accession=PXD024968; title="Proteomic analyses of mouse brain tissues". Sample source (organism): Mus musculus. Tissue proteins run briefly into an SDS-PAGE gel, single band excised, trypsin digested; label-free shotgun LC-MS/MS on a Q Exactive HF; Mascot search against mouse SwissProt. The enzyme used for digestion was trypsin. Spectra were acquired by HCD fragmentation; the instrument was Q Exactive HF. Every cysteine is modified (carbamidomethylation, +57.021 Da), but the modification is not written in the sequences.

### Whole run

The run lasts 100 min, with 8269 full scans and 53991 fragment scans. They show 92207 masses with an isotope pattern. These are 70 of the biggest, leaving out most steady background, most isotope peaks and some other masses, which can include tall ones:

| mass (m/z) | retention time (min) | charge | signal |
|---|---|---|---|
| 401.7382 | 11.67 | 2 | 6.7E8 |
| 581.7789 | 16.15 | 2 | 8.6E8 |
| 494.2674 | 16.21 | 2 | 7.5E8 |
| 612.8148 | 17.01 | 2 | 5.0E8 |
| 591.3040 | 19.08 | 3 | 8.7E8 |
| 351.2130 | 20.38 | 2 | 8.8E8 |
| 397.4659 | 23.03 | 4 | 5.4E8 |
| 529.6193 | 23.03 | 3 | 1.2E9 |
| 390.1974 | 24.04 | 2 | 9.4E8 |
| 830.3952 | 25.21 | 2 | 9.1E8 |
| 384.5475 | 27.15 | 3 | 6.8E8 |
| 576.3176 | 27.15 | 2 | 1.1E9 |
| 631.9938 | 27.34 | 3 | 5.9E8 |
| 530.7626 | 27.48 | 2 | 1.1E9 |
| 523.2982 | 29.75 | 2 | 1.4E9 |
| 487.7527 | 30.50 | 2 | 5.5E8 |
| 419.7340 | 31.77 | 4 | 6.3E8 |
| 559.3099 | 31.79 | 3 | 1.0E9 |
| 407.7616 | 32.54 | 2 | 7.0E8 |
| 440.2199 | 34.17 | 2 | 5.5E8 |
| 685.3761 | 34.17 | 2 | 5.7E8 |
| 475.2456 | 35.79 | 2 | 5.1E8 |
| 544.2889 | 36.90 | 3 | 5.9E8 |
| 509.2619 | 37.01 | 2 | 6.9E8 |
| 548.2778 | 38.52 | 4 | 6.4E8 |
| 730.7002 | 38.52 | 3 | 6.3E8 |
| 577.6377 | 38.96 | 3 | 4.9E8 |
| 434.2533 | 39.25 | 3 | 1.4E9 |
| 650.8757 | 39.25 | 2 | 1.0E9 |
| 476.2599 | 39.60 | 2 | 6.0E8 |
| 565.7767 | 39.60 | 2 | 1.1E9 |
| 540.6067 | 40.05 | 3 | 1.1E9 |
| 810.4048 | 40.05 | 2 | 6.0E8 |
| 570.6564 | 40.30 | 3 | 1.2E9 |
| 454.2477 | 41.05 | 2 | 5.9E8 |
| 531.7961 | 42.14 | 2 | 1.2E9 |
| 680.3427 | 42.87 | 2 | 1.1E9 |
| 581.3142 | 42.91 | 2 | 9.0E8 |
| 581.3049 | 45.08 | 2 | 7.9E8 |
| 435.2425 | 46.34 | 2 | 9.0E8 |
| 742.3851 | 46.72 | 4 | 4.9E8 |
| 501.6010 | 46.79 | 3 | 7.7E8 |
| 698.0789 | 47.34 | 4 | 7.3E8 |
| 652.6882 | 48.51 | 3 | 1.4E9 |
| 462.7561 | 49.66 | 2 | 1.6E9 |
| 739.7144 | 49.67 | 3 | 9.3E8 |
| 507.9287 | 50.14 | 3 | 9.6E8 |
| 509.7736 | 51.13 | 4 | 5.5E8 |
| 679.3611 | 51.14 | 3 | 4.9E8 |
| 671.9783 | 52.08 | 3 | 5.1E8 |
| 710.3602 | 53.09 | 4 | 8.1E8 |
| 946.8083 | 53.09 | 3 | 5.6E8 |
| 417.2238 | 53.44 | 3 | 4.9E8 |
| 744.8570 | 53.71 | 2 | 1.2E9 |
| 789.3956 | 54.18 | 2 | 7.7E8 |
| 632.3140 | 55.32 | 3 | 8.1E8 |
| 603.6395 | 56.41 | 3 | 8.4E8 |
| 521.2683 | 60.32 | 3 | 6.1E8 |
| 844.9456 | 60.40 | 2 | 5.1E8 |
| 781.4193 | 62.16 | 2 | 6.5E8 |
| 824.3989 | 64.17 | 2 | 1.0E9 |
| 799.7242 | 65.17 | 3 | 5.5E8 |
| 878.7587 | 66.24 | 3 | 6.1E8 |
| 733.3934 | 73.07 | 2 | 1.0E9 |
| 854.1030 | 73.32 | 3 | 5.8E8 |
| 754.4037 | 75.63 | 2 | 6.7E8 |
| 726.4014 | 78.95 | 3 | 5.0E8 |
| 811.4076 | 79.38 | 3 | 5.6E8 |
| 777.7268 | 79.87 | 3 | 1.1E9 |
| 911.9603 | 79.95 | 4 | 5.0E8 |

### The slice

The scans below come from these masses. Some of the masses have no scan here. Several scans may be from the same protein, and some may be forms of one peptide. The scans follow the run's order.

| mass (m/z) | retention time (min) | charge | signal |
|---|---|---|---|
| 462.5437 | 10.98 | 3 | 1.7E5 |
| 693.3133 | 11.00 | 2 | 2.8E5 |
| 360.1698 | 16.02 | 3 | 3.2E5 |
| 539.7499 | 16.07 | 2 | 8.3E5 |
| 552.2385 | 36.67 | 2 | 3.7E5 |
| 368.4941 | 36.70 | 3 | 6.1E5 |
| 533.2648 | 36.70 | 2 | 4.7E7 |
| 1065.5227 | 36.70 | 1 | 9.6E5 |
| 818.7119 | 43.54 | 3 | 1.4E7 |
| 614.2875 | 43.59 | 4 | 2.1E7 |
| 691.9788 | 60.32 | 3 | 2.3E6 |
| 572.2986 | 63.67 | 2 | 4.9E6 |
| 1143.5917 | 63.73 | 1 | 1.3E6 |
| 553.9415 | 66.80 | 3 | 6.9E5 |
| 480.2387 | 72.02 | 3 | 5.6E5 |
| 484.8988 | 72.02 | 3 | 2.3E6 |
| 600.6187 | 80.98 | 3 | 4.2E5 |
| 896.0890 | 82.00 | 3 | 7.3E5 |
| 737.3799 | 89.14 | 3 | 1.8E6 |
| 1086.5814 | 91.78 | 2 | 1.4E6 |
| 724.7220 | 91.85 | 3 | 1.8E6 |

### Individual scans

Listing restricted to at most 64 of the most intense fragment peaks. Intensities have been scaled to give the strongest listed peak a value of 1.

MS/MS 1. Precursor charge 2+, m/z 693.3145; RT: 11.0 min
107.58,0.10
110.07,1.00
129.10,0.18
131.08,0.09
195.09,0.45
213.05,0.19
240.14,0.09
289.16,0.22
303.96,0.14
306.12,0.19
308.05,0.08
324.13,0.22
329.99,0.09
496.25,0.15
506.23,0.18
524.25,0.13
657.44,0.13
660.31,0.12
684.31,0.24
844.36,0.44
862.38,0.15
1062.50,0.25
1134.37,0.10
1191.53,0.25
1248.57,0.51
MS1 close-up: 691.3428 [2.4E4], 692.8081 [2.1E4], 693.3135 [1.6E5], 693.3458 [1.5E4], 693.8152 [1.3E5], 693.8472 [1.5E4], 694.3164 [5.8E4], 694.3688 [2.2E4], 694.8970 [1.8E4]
Assignment: HGESLW(ox)NQENR
ID confidence: 90%
From: Phosphoglycerate mutase 2 (Pgam2, O70250)
Identified fragments: 110.07 -> Imm-H | 195.09 -> b2 | 289.16 -> y2 | 306.12 -> b3-H2O | 324.13 -> b3 | 496.25 -> a5 | 506.23 -> b5-H2O | 524.25 -> b5 | 660.31 -> y5 | 684.31 -> p-H2O^2 | 844.36 -> y6-H2O | 862.38 -> y6 | 1062.50 -> y8 | 1191.53 -> y9 | 1248.57 -> y10

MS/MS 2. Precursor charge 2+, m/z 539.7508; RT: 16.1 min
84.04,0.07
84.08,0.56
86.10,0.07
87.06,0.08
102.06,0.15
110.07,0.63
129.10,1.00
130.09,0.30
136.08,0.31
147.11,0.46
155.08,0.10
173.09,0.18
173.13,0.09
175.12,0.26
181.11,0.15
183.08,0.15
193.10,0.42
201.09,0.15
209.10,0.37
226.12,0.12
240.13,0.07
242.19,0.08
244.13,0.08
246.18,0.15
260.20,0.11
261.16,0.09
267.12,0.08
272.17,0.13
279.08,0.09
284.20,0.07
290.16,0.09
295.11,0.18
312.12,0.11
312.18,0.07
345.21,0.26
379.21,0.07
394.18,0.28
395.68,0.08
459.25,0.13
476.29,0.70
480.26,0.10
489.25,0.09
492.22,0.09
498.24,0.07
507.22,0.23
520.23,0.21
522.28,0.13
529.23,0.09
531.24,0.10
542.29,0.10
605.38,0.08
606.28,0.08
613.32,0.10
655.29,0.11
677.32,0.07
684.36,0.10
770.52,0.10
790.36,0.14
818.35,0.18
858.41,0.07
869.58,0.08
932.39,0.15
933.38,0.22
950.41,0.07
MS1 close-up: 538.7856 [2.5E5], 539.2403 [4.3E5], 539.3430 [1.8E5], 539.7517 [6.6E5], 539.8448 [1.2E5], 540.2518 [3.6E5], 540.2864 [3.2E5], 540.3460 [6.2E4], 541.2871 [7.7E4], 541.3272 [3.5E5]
Assignment: GYDRYYNK
ID confidence: 85%
From: ATP synthase F(0) complex subunit f, mitochondrial (Atp5mf, P56135)
Identified fragments: 84.08 -> Imm-K-NH3 | 87.06 -> Imm-N | 129.10 -> y1-H2O | 130.09 -> y1-NH3 | 136.08 -> Imm-Y | 147.11 -> y1 | 193.10 -> a2 | 244.13 -> y2-NH3 | 261.16 -> y2 | 492.22 -> b4 | 531.24 -> p-NH3^2 | 655.29 -> b5 | 790.36 -> a6 | 818.35 -> b6 | 858.41 -> y6 | 932.39 -> b7

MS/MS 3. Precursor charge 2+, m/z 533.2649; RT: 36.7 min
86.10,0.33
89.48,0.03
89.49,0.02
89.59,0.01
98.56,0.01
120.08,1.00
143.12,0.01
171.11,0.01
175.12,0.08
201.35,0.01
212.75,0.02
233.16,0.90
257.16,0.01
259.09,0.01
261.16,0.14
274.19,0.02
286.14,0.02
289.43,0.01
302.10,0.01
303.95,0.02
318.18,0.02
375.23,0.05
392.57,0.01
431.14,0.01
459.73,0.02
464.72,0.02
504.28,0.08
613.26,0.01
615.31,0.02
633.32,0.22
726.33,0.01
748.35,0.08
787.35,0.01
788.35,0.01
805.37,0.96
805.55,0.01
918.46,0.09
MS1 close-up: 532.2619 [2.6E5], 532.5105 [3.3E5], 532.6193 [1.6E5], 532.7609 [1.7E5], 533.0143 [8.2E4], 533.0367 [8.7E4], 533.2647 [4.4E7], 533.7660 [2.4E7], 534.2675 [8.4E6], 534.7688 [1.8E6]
Assignment: FLGDEETVR
ID confidence: 99%
From: Phosphoglycerate mutase 2 (Pgam2, O70250) (or a close relative)
Identified fragments: 86.10 -> Imm-L/I | 120.08 -> Imm-F | 143.12 -> int LG-CO | 171.11 -> int LG | 175.12 -> y1 | 233.16 -> a2 | 257.16 -> y2-NH3 | 259.09 -> int EE | 261.16 -> b2 | 274.19 -> y2 | 286.14 -> int LGD | 302.10 -> int GDE | 318.18 -> b3 | 375.23 -> y3 | 431.14 -> int GDEE | 459.73 -> y8^2 | 504.28 -> y4 | 615.31 -> y5-H2O | 633.32 -> y5 | 748.35 -> y6 | 787.35 -> y7-H2O | 788.35 -> y7-NH3 | 805.37 -> y7 | 918.46 -> y8

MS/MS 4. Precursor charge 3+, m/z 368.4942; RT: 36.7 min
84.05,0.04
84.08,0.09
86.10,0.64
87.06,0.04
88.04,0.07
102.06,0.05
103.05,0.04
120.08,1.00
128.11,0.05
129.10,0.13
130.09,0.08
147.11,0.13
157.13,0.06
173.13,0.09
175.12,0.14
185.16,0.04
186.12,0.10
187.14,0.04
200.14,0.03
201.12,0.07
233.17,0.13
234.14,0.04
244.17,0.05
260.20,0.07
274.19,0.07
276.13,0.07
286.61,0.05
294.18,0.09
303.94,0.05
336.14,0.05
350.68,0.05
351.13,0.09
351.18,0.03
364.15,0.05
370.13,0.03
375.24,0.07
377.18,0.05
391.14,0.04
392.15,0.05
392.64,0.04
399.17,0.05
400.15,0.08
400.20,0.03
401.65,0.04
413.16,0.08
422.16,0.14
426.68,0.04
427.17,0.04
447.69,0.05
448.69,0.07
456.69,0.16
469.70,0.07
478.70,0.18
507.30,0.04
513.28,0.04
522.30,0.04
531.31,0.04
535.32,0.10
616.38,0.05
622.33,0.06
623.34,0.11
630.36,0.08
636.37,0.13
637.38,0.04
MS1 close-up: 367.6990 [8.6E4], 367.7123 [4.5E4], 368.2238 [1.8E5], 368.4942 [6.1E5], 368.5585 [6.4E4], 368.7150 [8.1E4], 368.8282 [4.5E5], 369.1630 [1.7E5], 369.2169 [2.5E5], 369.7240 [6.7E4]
Relative to scan 3, this peptide measures about 37.95 Da heavier. The peaks in common include scan 3's y1, y2 and y3. Shifted by that mass, divided by the ion's charge: that scan's y8^2 to 478.70.
Assignment: FLGDEETVR with a calcium ion in place of two protons (+37.947 Da) (unlocalised)
ID confidence: 90%
From: Phosphoglycerate mutase 2 (Pgam2, O70250) (or a close relative)
Identified fragments: 84.05 -> Imm-E-H2O | 86.10 -> Imm-L/I | 88.04 -> Imm-D | 102.06 -> Imm-E | 120.08 -> Imm-F | 173.13 -> int TV-CO | 175.12 -> y1 | 201.12 -> int TV | 233.17 -> a2 | 274.19 -> y2 | 336.14 -> y5^2 | 375.24 -> y3 | 413.16 -> y7-H2O^2 | 422.16 -> y7^2 | 469.70 -> y8-H2O^2 | 478.70 -> y8^2

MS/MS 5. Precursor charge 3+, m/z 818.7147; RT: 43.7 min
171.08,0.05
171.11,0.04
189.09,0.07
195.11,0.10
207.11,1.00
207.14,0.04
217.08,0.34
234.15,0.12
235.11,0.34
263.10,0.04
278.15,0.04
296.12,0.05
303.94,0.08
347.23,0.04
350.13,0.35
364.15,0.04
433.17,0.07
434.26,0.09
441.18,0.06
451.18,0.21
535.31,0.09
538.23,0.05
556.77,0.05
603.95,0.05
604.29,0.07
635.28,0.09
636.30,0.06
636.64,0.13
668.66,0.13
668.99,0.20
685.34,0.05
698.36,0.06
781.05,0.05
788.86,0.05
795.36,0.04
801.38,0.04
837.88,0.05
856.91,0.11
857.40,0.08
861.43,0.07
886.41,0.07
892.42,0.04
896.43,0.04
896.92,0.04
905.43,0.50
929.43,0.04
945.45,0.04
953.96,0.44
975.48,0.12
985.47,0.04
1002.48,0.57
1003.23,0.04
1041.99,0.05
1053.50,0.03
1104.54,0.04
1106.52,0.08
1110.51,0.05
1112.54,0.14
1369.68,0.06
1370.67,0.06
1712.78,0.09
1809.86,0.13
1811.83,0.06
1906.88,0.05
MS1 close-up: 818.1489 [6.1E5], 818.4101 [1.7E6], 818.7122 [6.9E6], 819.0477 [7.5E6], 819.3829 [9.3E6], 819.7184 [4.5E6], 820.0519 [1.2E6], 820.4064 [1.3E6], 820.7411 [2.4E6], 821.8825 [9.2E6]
Assignment: SFDTPPPPMDEKHNYYTSISK
ID confidence: 99%
From: Phosphoglycerate mutase 2 (Pgam2, O70250)
Identified fragments: 171.08 -> int TS-H2O | 189.09 -> int TS | 195.11 -> int PP | 207.11 -> a2 | 217.08 -> int DT | 234.15 -> y2 | 235.11 -> b2 | 263.10 -> int FD | 347.23 -> y3 | 350.13 -> b3 | 364.15 -> int FDT | 433.17 -> b4-H2O | 434.26 -> y4 | 441.18 -> int NYY | 451.18 -> b4 | 535.31 -> y5 | 538.23 -> int PPPMD | 556.77 -> y9^2 | 635.28 -> int PPPPMD | 685.34 -> y11^2 | 856.91 -> y14^2 | 861.43 -> y7 | 896.43 -> y15-H2O^2 | 896.92 -> y15-NH3^2 | 905.43 -> y15^2 | 945.45 -> y16-NH3^2 | 953.96 -> y16^2 | 975.48 -> y8 | 1002.48 -> y17^2 | 1110.51 -> y19^2 | 1112.54 -> y9 | 1369.68 -> y11 | 1370.67 -> y11 13C | 1712.78 -> y14 | 1809.86 -> y15 | 1906.88 -> y16

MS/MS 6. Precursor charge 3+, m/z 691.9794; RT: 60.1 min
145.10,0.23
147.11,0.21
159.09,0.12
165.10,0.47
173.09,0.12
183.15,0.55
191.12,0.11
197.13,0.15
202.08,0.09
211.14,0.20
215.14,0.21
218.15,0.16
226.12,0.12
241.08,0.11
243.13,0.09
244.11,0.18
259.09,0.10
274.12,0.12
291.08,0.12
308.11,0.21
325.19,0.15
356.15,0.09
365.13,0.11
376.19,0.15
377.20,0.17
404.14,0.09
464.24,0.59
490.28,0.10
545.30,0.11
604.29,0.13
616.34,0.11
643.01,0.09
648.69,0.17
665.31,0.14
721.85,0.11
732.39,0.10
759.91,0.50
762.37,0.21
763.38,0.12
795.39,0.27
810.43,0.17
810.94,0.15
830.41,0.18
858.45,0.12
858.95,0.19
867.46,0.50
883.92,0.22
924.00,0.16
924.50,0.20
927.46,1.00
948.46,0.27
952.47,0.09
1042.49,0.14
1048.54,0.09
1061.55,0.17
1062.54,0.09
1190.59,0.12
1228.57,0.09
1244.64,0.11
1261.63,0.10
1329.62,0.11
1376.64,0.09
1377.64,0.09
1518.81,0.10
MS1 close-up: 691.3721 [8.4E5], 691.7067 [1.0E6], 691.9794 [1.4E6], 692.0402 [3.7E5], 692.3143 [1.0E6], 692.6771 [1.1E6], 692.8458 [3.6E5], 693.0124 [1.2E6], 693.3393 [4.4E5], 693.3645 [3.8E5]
Assignment: FCGWFDAELSEKGAEEAK
ID confidence: 99%
From: Phosphoglycerate mutase 2 (Pgam2, O70250)
Identified fragments: 147.11 -> y1 | 159.09 -> Imm-W | 218.15 -> y2 | 308.11 -> b2 | 365.13 -> b3 | 604.29 -> y6 | 732.39 -> y7 | 762.37 -> y14^2 | 883.92 -> y16^2 | 948.46 -> y9 | 1061.55 -> y10 | 1190.59 -> y11 | 1261.63 -> y12 | 1376.64 -> y13 | 1377.64 -> y13 13C
Further peaks fit a co-eluting peptide: TANSIFLTWDPPKNDGGSR (3+), giving 173.09 -> b2 | 376.19 -> y4 | 830.41 -> y8 | 927.46 -> y9 | 1042.49 -> y10 | 1228.57 -> y11 | 1329.62 -> y12

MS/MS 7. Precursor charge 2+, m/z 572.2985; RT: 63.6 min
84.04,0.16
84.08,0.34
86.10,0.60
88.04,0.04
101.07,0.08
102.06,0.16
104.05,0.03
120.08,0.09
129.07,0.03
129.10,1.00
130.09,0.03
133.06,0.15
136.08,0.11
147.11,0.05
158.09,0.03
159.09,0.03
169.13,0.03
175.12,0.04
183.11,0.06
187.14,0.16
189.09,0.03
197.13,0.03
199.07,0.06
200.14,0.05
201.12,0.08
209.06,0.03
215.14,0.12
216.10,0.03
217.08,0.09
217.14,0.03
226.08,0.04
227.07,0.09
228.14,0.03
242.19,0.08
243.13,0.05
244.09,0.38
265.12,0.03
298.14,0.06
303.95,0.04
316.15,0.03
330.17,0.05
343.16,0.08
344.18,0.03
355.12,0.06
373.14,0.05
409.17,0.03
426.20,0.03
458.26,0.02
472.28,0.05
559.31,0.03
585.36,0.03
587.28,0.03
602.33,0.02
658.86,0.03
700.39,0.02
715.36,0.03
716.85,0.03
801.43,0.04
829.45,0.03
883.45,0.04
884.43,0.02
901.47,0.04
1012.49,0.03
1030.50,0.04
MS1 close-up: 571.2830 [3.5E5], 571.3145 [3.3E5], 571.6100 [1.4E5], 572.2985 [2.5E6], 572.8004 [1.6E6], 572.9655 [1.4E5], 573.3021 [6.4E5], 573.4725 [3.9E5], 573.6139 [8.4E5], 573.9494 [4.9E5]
Assignment: VQSEDLLDPK
ID confidence: 98%
From: DEAH (Asp-Glu-Ala-His) box polypeptide 37 (Dhx37, Q6NZL1)
Identified fragments: 84.04 -> Imm-E-H2O | 84.08 -> Imm-K-NH3 | 86.10 -> Imm-L/I | 88.04 -> Imm-D | 101.07 -> Imm-Q | 102.06 -> Imm-E | 129.10 -> y1-H2O | 130.09 -> y1-NH3 | 147.11 -> y1 | 200.14 -> a2 | 228.14 -> b2 | 298.14 -> b3-NH3 | 426.20 -> b4-H2O | 472.28 -> y4 | 585.36 -> y5 | 700.39 -> y6 | 829.45 -> y7

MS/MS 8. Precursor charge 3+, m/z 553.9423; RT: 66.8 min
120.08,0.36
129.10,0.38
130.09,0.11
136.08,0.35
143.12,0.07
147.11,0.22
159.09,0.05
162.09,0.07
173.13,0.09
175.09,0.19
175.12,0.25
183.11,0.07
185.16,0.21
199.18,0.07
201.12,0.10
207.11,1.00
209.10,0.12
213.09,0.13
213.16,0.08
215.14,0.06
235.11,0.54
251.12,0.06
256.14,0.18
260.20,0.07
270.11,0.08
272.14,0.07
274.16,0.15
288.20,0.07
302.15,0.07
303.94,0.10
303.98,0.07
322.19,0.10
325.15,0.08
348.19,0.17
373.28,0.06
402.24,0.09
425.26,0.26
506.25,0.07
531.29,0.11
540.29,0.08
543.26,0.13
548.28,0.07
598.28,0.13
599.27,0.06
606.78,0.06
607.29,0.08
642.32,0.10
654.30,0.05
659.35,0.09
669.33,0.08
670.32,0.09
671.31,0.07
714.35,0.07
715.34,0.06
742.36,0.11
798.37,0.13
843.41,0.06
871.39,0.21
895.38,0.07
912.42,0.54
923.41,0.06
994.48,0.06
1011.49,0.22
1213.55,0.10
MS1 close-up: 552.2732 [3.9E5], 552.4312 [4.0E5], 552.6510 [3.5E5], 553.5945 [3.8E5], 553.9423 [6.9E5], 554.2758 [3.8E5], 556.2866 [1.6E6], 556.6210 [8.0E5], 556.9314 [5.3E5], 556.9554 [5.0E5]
Assignment: EPQNELFEAQGQLR selected as M+1
ID confidence: 25%
Next best: TPNTSPAELKDMVEK 10%
The fragments do not clearly separate these candidates.
From: Ninein-like protein (Ninl, Q6ZQ12), if the peptide is right
Identified fragments, assuming the first: 120.08 -> Imm-F | 175.12 -> y1 | 288.20 -> y2 | 531.29 -> y9^2

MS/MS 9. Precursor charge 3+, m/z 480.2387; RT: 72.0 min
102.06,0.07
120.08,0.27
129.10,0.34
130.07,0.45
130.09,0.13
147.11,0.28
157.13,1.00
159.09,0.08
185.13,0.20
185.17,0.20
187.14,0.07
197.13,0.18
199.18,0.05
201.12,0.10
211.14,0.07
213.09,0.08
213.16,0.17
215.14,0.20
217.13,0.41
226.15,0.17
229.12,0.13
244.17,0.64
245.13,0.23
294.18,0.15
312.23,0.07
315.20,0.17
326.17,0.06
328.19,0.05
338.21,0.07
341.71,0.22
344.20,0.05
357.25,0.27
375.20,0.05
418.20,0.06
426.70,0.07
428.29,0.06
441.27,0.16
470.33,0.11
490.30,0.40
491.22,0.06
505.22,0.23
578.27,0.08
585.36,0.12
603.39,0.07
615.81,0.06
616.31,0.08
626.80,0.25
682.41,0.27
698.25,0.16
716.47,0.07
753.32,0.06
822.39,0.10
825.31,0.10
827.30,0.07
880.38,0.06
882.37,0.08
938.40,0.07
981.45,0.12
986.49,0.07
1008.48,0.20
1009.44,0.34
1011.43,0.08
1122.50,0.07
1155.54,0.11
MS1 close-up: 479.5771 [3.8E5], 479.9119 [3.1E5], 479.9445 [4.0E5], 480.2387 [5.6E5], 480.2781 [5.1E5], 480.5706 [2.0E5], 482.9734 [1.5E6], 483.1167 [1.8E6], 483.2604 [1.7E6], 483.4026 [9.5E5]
Assignment: no reliable match

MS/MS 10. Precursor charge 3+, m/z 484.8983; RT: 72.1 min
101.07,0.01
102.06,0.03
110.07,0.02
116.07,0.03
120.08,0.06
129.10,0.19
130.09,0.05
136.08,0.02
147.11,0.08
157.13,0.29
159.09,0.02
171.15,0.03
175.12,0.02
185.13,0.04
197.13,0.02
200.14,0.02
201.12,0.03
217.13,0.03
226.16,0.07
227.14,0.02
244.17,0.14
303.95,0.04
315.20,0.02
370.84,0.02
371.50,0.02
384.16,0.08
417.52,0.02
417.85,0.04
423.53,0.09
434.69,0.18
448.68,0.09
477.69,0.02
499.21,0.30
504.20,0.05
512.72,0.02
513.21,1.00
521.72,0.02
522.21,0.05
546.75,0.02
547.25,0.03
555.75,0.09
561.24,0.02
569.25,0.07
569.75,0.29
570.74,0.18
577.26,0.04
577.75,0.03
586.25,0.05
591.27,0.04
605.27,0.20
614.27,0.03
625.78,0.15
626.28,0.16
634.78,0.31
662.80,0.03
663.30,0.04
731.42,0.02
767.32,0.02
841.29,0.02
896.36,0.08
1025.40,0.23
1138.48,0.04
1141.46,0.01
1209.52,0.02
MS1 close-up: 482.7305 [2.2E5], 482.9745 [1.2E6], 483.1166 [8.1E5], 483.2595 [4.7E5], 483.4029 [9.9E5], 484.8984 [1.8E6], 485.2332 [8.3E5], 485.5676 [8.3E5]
Assignment: ALPFWNEEIAPK + a calcium ion in place of two protons (+37.947 Da) (site open)
ID confidence: 90%
From: Phosphoglycerate mutase 2 (Pgam2, O70250)
Identified fragments: 102.06 -> Imm-E | 120.08 -> Imm-F | 129.10 -> y1-H2O | 130.09 -> y1-NH3 | 147.11 -> y1 | 157.13 -> a2 | 159.09 -> Imm-W | 185.13 -> b2 | 226.16 -> y2-H2O | 227.14 -> y2-NH3 | 244.17 -> y2 | 315.20 -> y3 | 423.53 -> y10^3 | 512.72 -> y8^2 | 577.26 -> y9-H2O^2 | 577.75 -> y9-NH3^2 | 586.25 -> y9^2 | 625.78 -> y10-H2O^2 | 626.28 -> y10-NH3^2 | 634.78 -> y10^2 | 841.29 -> int PFWNE(ca)E | 896.36 -> b7 | 1025.40 -> b8 | 1138.48 -> b9 | 1209.52 -> b10

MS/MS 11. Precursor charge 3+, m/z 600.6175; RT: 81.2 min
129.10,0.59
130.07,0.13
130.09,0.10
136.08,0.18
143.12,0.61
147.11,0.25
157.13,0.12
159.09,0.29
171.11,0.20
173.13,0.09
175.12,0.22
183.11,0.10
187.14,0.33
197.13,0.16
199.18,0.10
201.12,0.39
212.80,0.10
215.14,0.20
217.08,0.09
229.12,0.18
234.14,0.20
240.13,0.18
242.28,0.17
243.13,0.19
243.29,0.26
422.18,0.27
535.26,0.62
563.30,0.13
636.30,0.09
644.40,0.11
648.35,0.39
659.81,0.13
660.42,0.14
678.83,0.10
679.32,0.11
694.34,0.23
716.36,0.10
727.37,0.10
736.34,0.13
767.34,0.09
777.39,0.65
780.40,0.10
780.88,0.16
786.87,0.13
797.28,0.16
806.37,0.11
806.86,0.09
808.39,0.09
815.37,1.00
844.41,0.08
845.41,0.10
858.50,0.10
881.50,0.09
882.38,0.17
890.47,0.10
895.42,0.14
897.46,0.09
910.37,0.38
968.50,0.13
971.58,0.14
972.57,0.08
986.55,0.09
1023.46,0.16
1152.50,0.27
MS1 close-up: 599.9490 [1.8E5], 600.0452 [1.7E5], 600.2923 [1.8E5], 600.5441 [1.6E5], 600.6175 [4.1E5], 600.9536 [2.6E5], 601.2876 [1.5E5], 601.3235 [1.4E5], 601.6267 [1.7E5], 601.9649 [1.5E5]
Assignment: GLGTDEDSLIEIICSR with a sodium ion in place of a proton (+21.982 Da); the site is not settled
ID confidence: 90%
From: Annexin A2 (Anxa2, P07356)
Identified fragments: 143.12 -> a2 | 171.11 -> b2 | 173.13 -> int SL-CO | 175.12 -> y1 | 183.11 -> int SL-H2O | 201.12 -> int SL | 215.14 -> int IE-CO | 217.08 -> int TD | 243.13 -> int IE | 422.18 -> y3 | 535.26 -> y4 | 648.35 -> y5 | 736.34 -> y12^2 | 777.39 -> y6 | 797.28 -> b8 | 806.37 -> y14-H2O^2 | 806.86 -> y14-NH3^2 | 815.37 -> y14^2 | 882.38 -> a9 | 890.47 -> y7 | 910.37 -> b9 | 1023.46 -> b10 | 1152.50 -> b11

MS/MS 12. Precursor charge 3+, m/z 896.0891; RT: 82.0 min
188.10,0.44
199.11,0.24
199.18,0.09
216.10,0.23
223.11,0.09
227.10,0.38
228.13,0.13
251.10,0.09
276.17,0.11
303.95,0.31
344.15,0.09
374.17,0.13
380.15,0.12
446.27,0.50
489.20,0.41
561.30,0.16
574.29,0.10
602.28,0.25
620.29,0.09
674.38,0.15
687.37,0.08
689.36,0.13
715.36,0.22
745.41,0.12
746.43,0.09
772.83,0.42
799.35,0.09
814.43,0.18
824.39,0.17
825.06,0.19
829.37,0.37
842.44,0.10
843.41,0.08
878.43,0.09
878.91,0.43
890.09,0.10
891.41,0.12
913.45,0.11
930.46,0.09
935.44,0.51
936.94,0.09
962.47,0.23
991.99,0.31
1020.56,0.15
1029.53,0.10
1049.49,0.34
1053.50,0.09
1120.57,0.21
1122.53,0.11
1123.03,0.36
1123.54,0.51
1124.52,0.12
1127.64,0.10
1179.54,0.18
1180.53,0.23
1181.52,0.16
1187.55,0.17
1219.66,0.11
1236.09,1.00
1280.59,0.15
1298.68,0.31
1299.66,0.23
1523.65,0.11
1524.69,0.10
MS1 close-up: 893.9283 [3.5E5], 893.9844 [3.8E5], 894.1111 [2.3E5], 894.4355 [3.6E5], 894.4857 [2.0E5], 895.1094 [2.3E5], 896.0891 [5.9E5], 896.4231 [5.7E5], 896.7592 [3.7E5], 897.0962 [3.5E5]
Assignment: unassigned

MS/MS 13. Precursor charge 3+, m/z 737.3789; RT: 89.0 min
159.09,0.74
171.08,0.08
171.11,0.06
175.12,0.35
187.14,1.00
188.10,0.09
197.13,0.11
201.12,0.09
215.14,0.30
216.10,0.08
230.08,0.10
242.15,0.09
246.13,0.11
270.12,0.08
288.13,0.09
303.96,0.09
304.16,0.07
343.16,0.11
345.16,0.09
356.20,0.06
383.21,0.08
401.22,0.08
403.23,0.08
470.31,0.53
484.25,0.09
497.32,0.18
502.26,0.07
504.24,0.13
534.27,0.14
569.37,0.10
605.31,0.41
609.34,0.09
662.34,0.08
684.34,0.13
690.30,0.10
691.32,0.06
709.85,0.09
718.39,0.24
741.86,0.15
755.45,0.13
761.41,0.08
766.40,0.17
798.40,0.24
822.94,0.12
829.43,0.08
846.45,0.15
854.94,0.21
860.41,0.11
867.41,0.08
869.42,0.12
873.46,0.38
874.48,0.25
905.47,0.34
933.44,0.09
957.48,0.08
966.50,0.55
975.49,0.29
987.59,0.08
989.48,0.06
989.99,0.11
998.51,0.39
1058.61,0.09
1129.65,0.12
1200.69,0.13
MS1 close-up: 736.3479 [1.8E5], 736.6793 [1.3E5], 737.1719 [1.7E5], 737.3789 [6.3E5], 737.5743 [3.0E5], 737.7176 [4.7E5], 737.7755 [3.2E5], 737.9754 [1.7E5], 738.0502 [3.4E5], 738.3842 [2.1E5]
Assignment: TLWTILDVTDQM(ox)WVPVVR, carrying a sodium ion in place of a proton (+21.982 Da) at an undetermined site
ID confidence: 90%
From: Phosphoglycerate mutase 2 (Pgam2, O70250)
Identified fragments: 159.09 -> Imm-W | 175.12 -> y1 | 187.14 -> a2 | 197.13 -> b2-H2O | 201.12 -> int VT | 215.14 -> b2 | 270.12 -> int WT-H2O | 288.13 -> int WT | 383.21 -> b3-H2O | 401.22 -> b3 | 470.31 -> y4 | 484.25 -> b4-H2O | 502.26 -> b4 | 569.37 -> y5 | 684.34 -> y11^2 | 741.86 -> y12^2 | 755.45 -> y6 | 766.40 -> y13-CH4SO^2 | 798.40 -> y13^2 | 822.94 -> y14-CH4SO^2 | 854.94 -> y14^2 | 873.46 -> y15-CH4SO^2 | 905.47 -> y15^2 | 966.50 -> y16-CH4SO^2 | 989.99 -> y16-NH3^2 | 998.51 -> y16^2

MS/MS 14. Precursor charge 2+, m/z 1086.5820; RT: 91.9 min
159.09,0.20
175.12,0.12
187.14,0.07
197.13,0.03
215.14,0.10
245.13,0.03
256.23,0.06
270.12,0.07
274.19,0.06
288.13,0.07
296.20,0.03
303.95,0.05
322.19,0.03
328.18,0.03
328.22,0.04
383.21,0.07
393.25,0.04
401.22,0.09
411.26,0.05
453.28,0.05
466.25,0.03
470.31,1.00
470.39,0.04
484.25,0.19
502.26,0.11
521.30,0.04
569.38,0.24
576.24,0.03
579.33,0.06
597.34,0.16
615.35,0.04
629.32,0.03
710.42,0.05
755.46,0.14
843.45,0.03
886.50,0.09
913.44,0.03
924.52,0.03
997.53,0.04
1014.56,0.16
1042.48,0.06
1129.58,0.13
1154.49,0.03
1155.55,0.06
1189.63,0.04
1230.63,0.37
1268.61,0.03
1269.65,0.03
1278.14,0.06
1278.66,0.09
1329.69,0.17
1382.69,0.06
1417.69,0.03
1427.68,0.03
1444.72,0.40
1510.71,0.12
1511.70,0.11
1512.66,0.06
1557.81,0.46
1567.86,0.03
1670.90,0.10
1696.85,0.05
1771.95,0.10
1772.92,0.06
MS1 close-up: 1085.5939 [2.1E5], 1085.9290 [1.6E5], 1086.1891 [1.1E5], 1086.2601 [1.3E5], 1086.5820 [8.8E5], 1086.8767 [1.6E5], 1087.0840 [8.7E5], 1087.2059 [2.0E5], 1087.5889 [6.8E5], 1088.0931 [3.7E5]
Compared with scan 13, this peptide measures about 37.97 Da lighter. The peaks in common include scan 13's b2, b3, b4, y1, y4, y5 and y6.
Assignment: TLWTILDVTDQMWVPVVR
ID confidence: 99%
From: Phosphoglycerate mutase 2 (Pgam2, O70250)
Identified fragments: 159.09 -> Imm-W | 175.12 -> y1 | 187.14 -> a2 | 197.13 -> b2-H2O | 215.14 -> b2 | 270.12 -> int WT-H2O | 274.19 -> y2 | 288.13 -> int WT | 296.20 -> int VPV | 328.18 -> int LDV | 328.22 -> int TIL | 383.21 -> b3-H2O | 401.22 -> b3 | 453.28 -> y4-NH3 | 470.31 -> y4 | 484.25 -> b4-H2O | 502.26 -> b4 | 569.38 -> y5 | 597.34 -> b5-H2O | 615.35 -> b5 | 710.42 -> b6-H2O | 755.46 -> y6 | 843.45 -> b7 | 886.50 -> y7 | 924.52 -> b8-H2O | 997.53 -> y8-NH3 | 1014.56 -> y8 | 1129.58 -> y9 | 1230.63 -> y10 | 1329.69 -> y11 | 1444.72 -> y12 | 1557.81 -> y13 | 1670.90 -> y14 | 1771.95 -> y15

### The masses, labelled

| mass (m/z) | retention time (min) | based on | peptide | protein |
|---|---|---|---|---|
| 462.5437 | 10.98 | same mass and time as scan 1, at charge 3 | HGESLW(ox)NQENR | Pgam2 |
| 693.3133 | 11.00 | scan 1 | HGESLW(ox)NQENR | Pgam2 |
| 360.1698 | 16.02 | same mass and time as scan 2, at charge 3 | GYDRYYNK | Atp5mf |
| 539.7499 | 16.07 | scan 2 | GYDRYYNK | Atp5mf |
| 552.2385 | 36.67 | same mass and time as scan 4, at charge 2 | FLGDEETVR with a calcium ion in place of two protons (+37.947 Da) (unlocalised) | Pgam2 (or a close relative) |
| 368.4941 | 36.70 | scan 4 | FLGDEETVR, carrying a calcium ion in place of two protons (+37.947 Da) at an undetermined site | Pgam2 (or a close relative) |
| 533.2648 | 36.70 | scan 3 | FLGDEETVR | Pgam2 (or a close relative) |
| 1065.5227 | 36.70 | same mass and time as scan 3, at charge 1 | FLGDEETVR | Pgam2 (or a close relative) |
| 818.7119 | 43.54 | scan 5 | SFDTPPPPMDEKHNYYTSISK | Pgam2 |
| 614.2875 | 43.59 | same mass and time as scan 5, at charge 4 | SFDTPPPPMDEKHNYYTSISK | Pgam2 |
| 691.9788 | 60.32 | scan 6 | FCGWFDAELSEKGAEEAK | Pgam2 |
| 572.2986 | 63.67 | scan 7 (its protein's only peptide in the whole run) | VQSEDLLDPK | Dhx37 (rests on one peptide) |
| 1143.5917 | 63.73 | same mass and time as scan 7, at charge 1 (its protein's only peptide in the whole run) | VQSEDLLDPK | Dhx37 (rests on one peptide) |
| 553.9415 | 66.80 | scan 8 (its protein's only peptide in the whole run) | EPQNELFEAQGQLR selected as M+1 (only a guess) | Ninl, if the peptide is right (rests on one peptide) |
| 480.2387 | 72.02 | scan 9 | unassigned | - |
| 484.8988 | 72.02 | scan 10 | ALPFWNEEIAPK with a calcium ion in place of two protons (+37.947 Da); the site is not settled | Pgam2 |
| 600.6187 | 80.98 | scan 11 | GLGTDEDSLIEIICSR plus a sodium ion in place of a proton (+21.982 Da), site not determined | Anxa2 |
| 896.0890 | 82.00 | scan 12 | unassigned | - |
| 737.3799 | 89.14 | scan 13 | TLWTILDVTDQM(ox)WVPVVR + a sodium ion in place of a proton (+21.982 Da) (site open) | Pgam2 |
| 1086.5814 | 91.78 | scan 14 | TLWTILDVTDQMWVPVVR | Pgam2 |
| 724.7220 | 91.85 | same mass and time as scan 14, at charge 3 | TLWTILDVTDQMWVPVVR | Pgam2 |

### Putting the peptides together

- Scans 1, 3, 4, 5, 6, 10, 13 and 14: 6 peptides of Phosphoglycerate mutase 2 (Pgam2, O70250). These scans cover residues 11-39, 66-83, 118-138, 163-174 and 232-240 of its 253 residues. 1 of the peptides could also come from a close relative.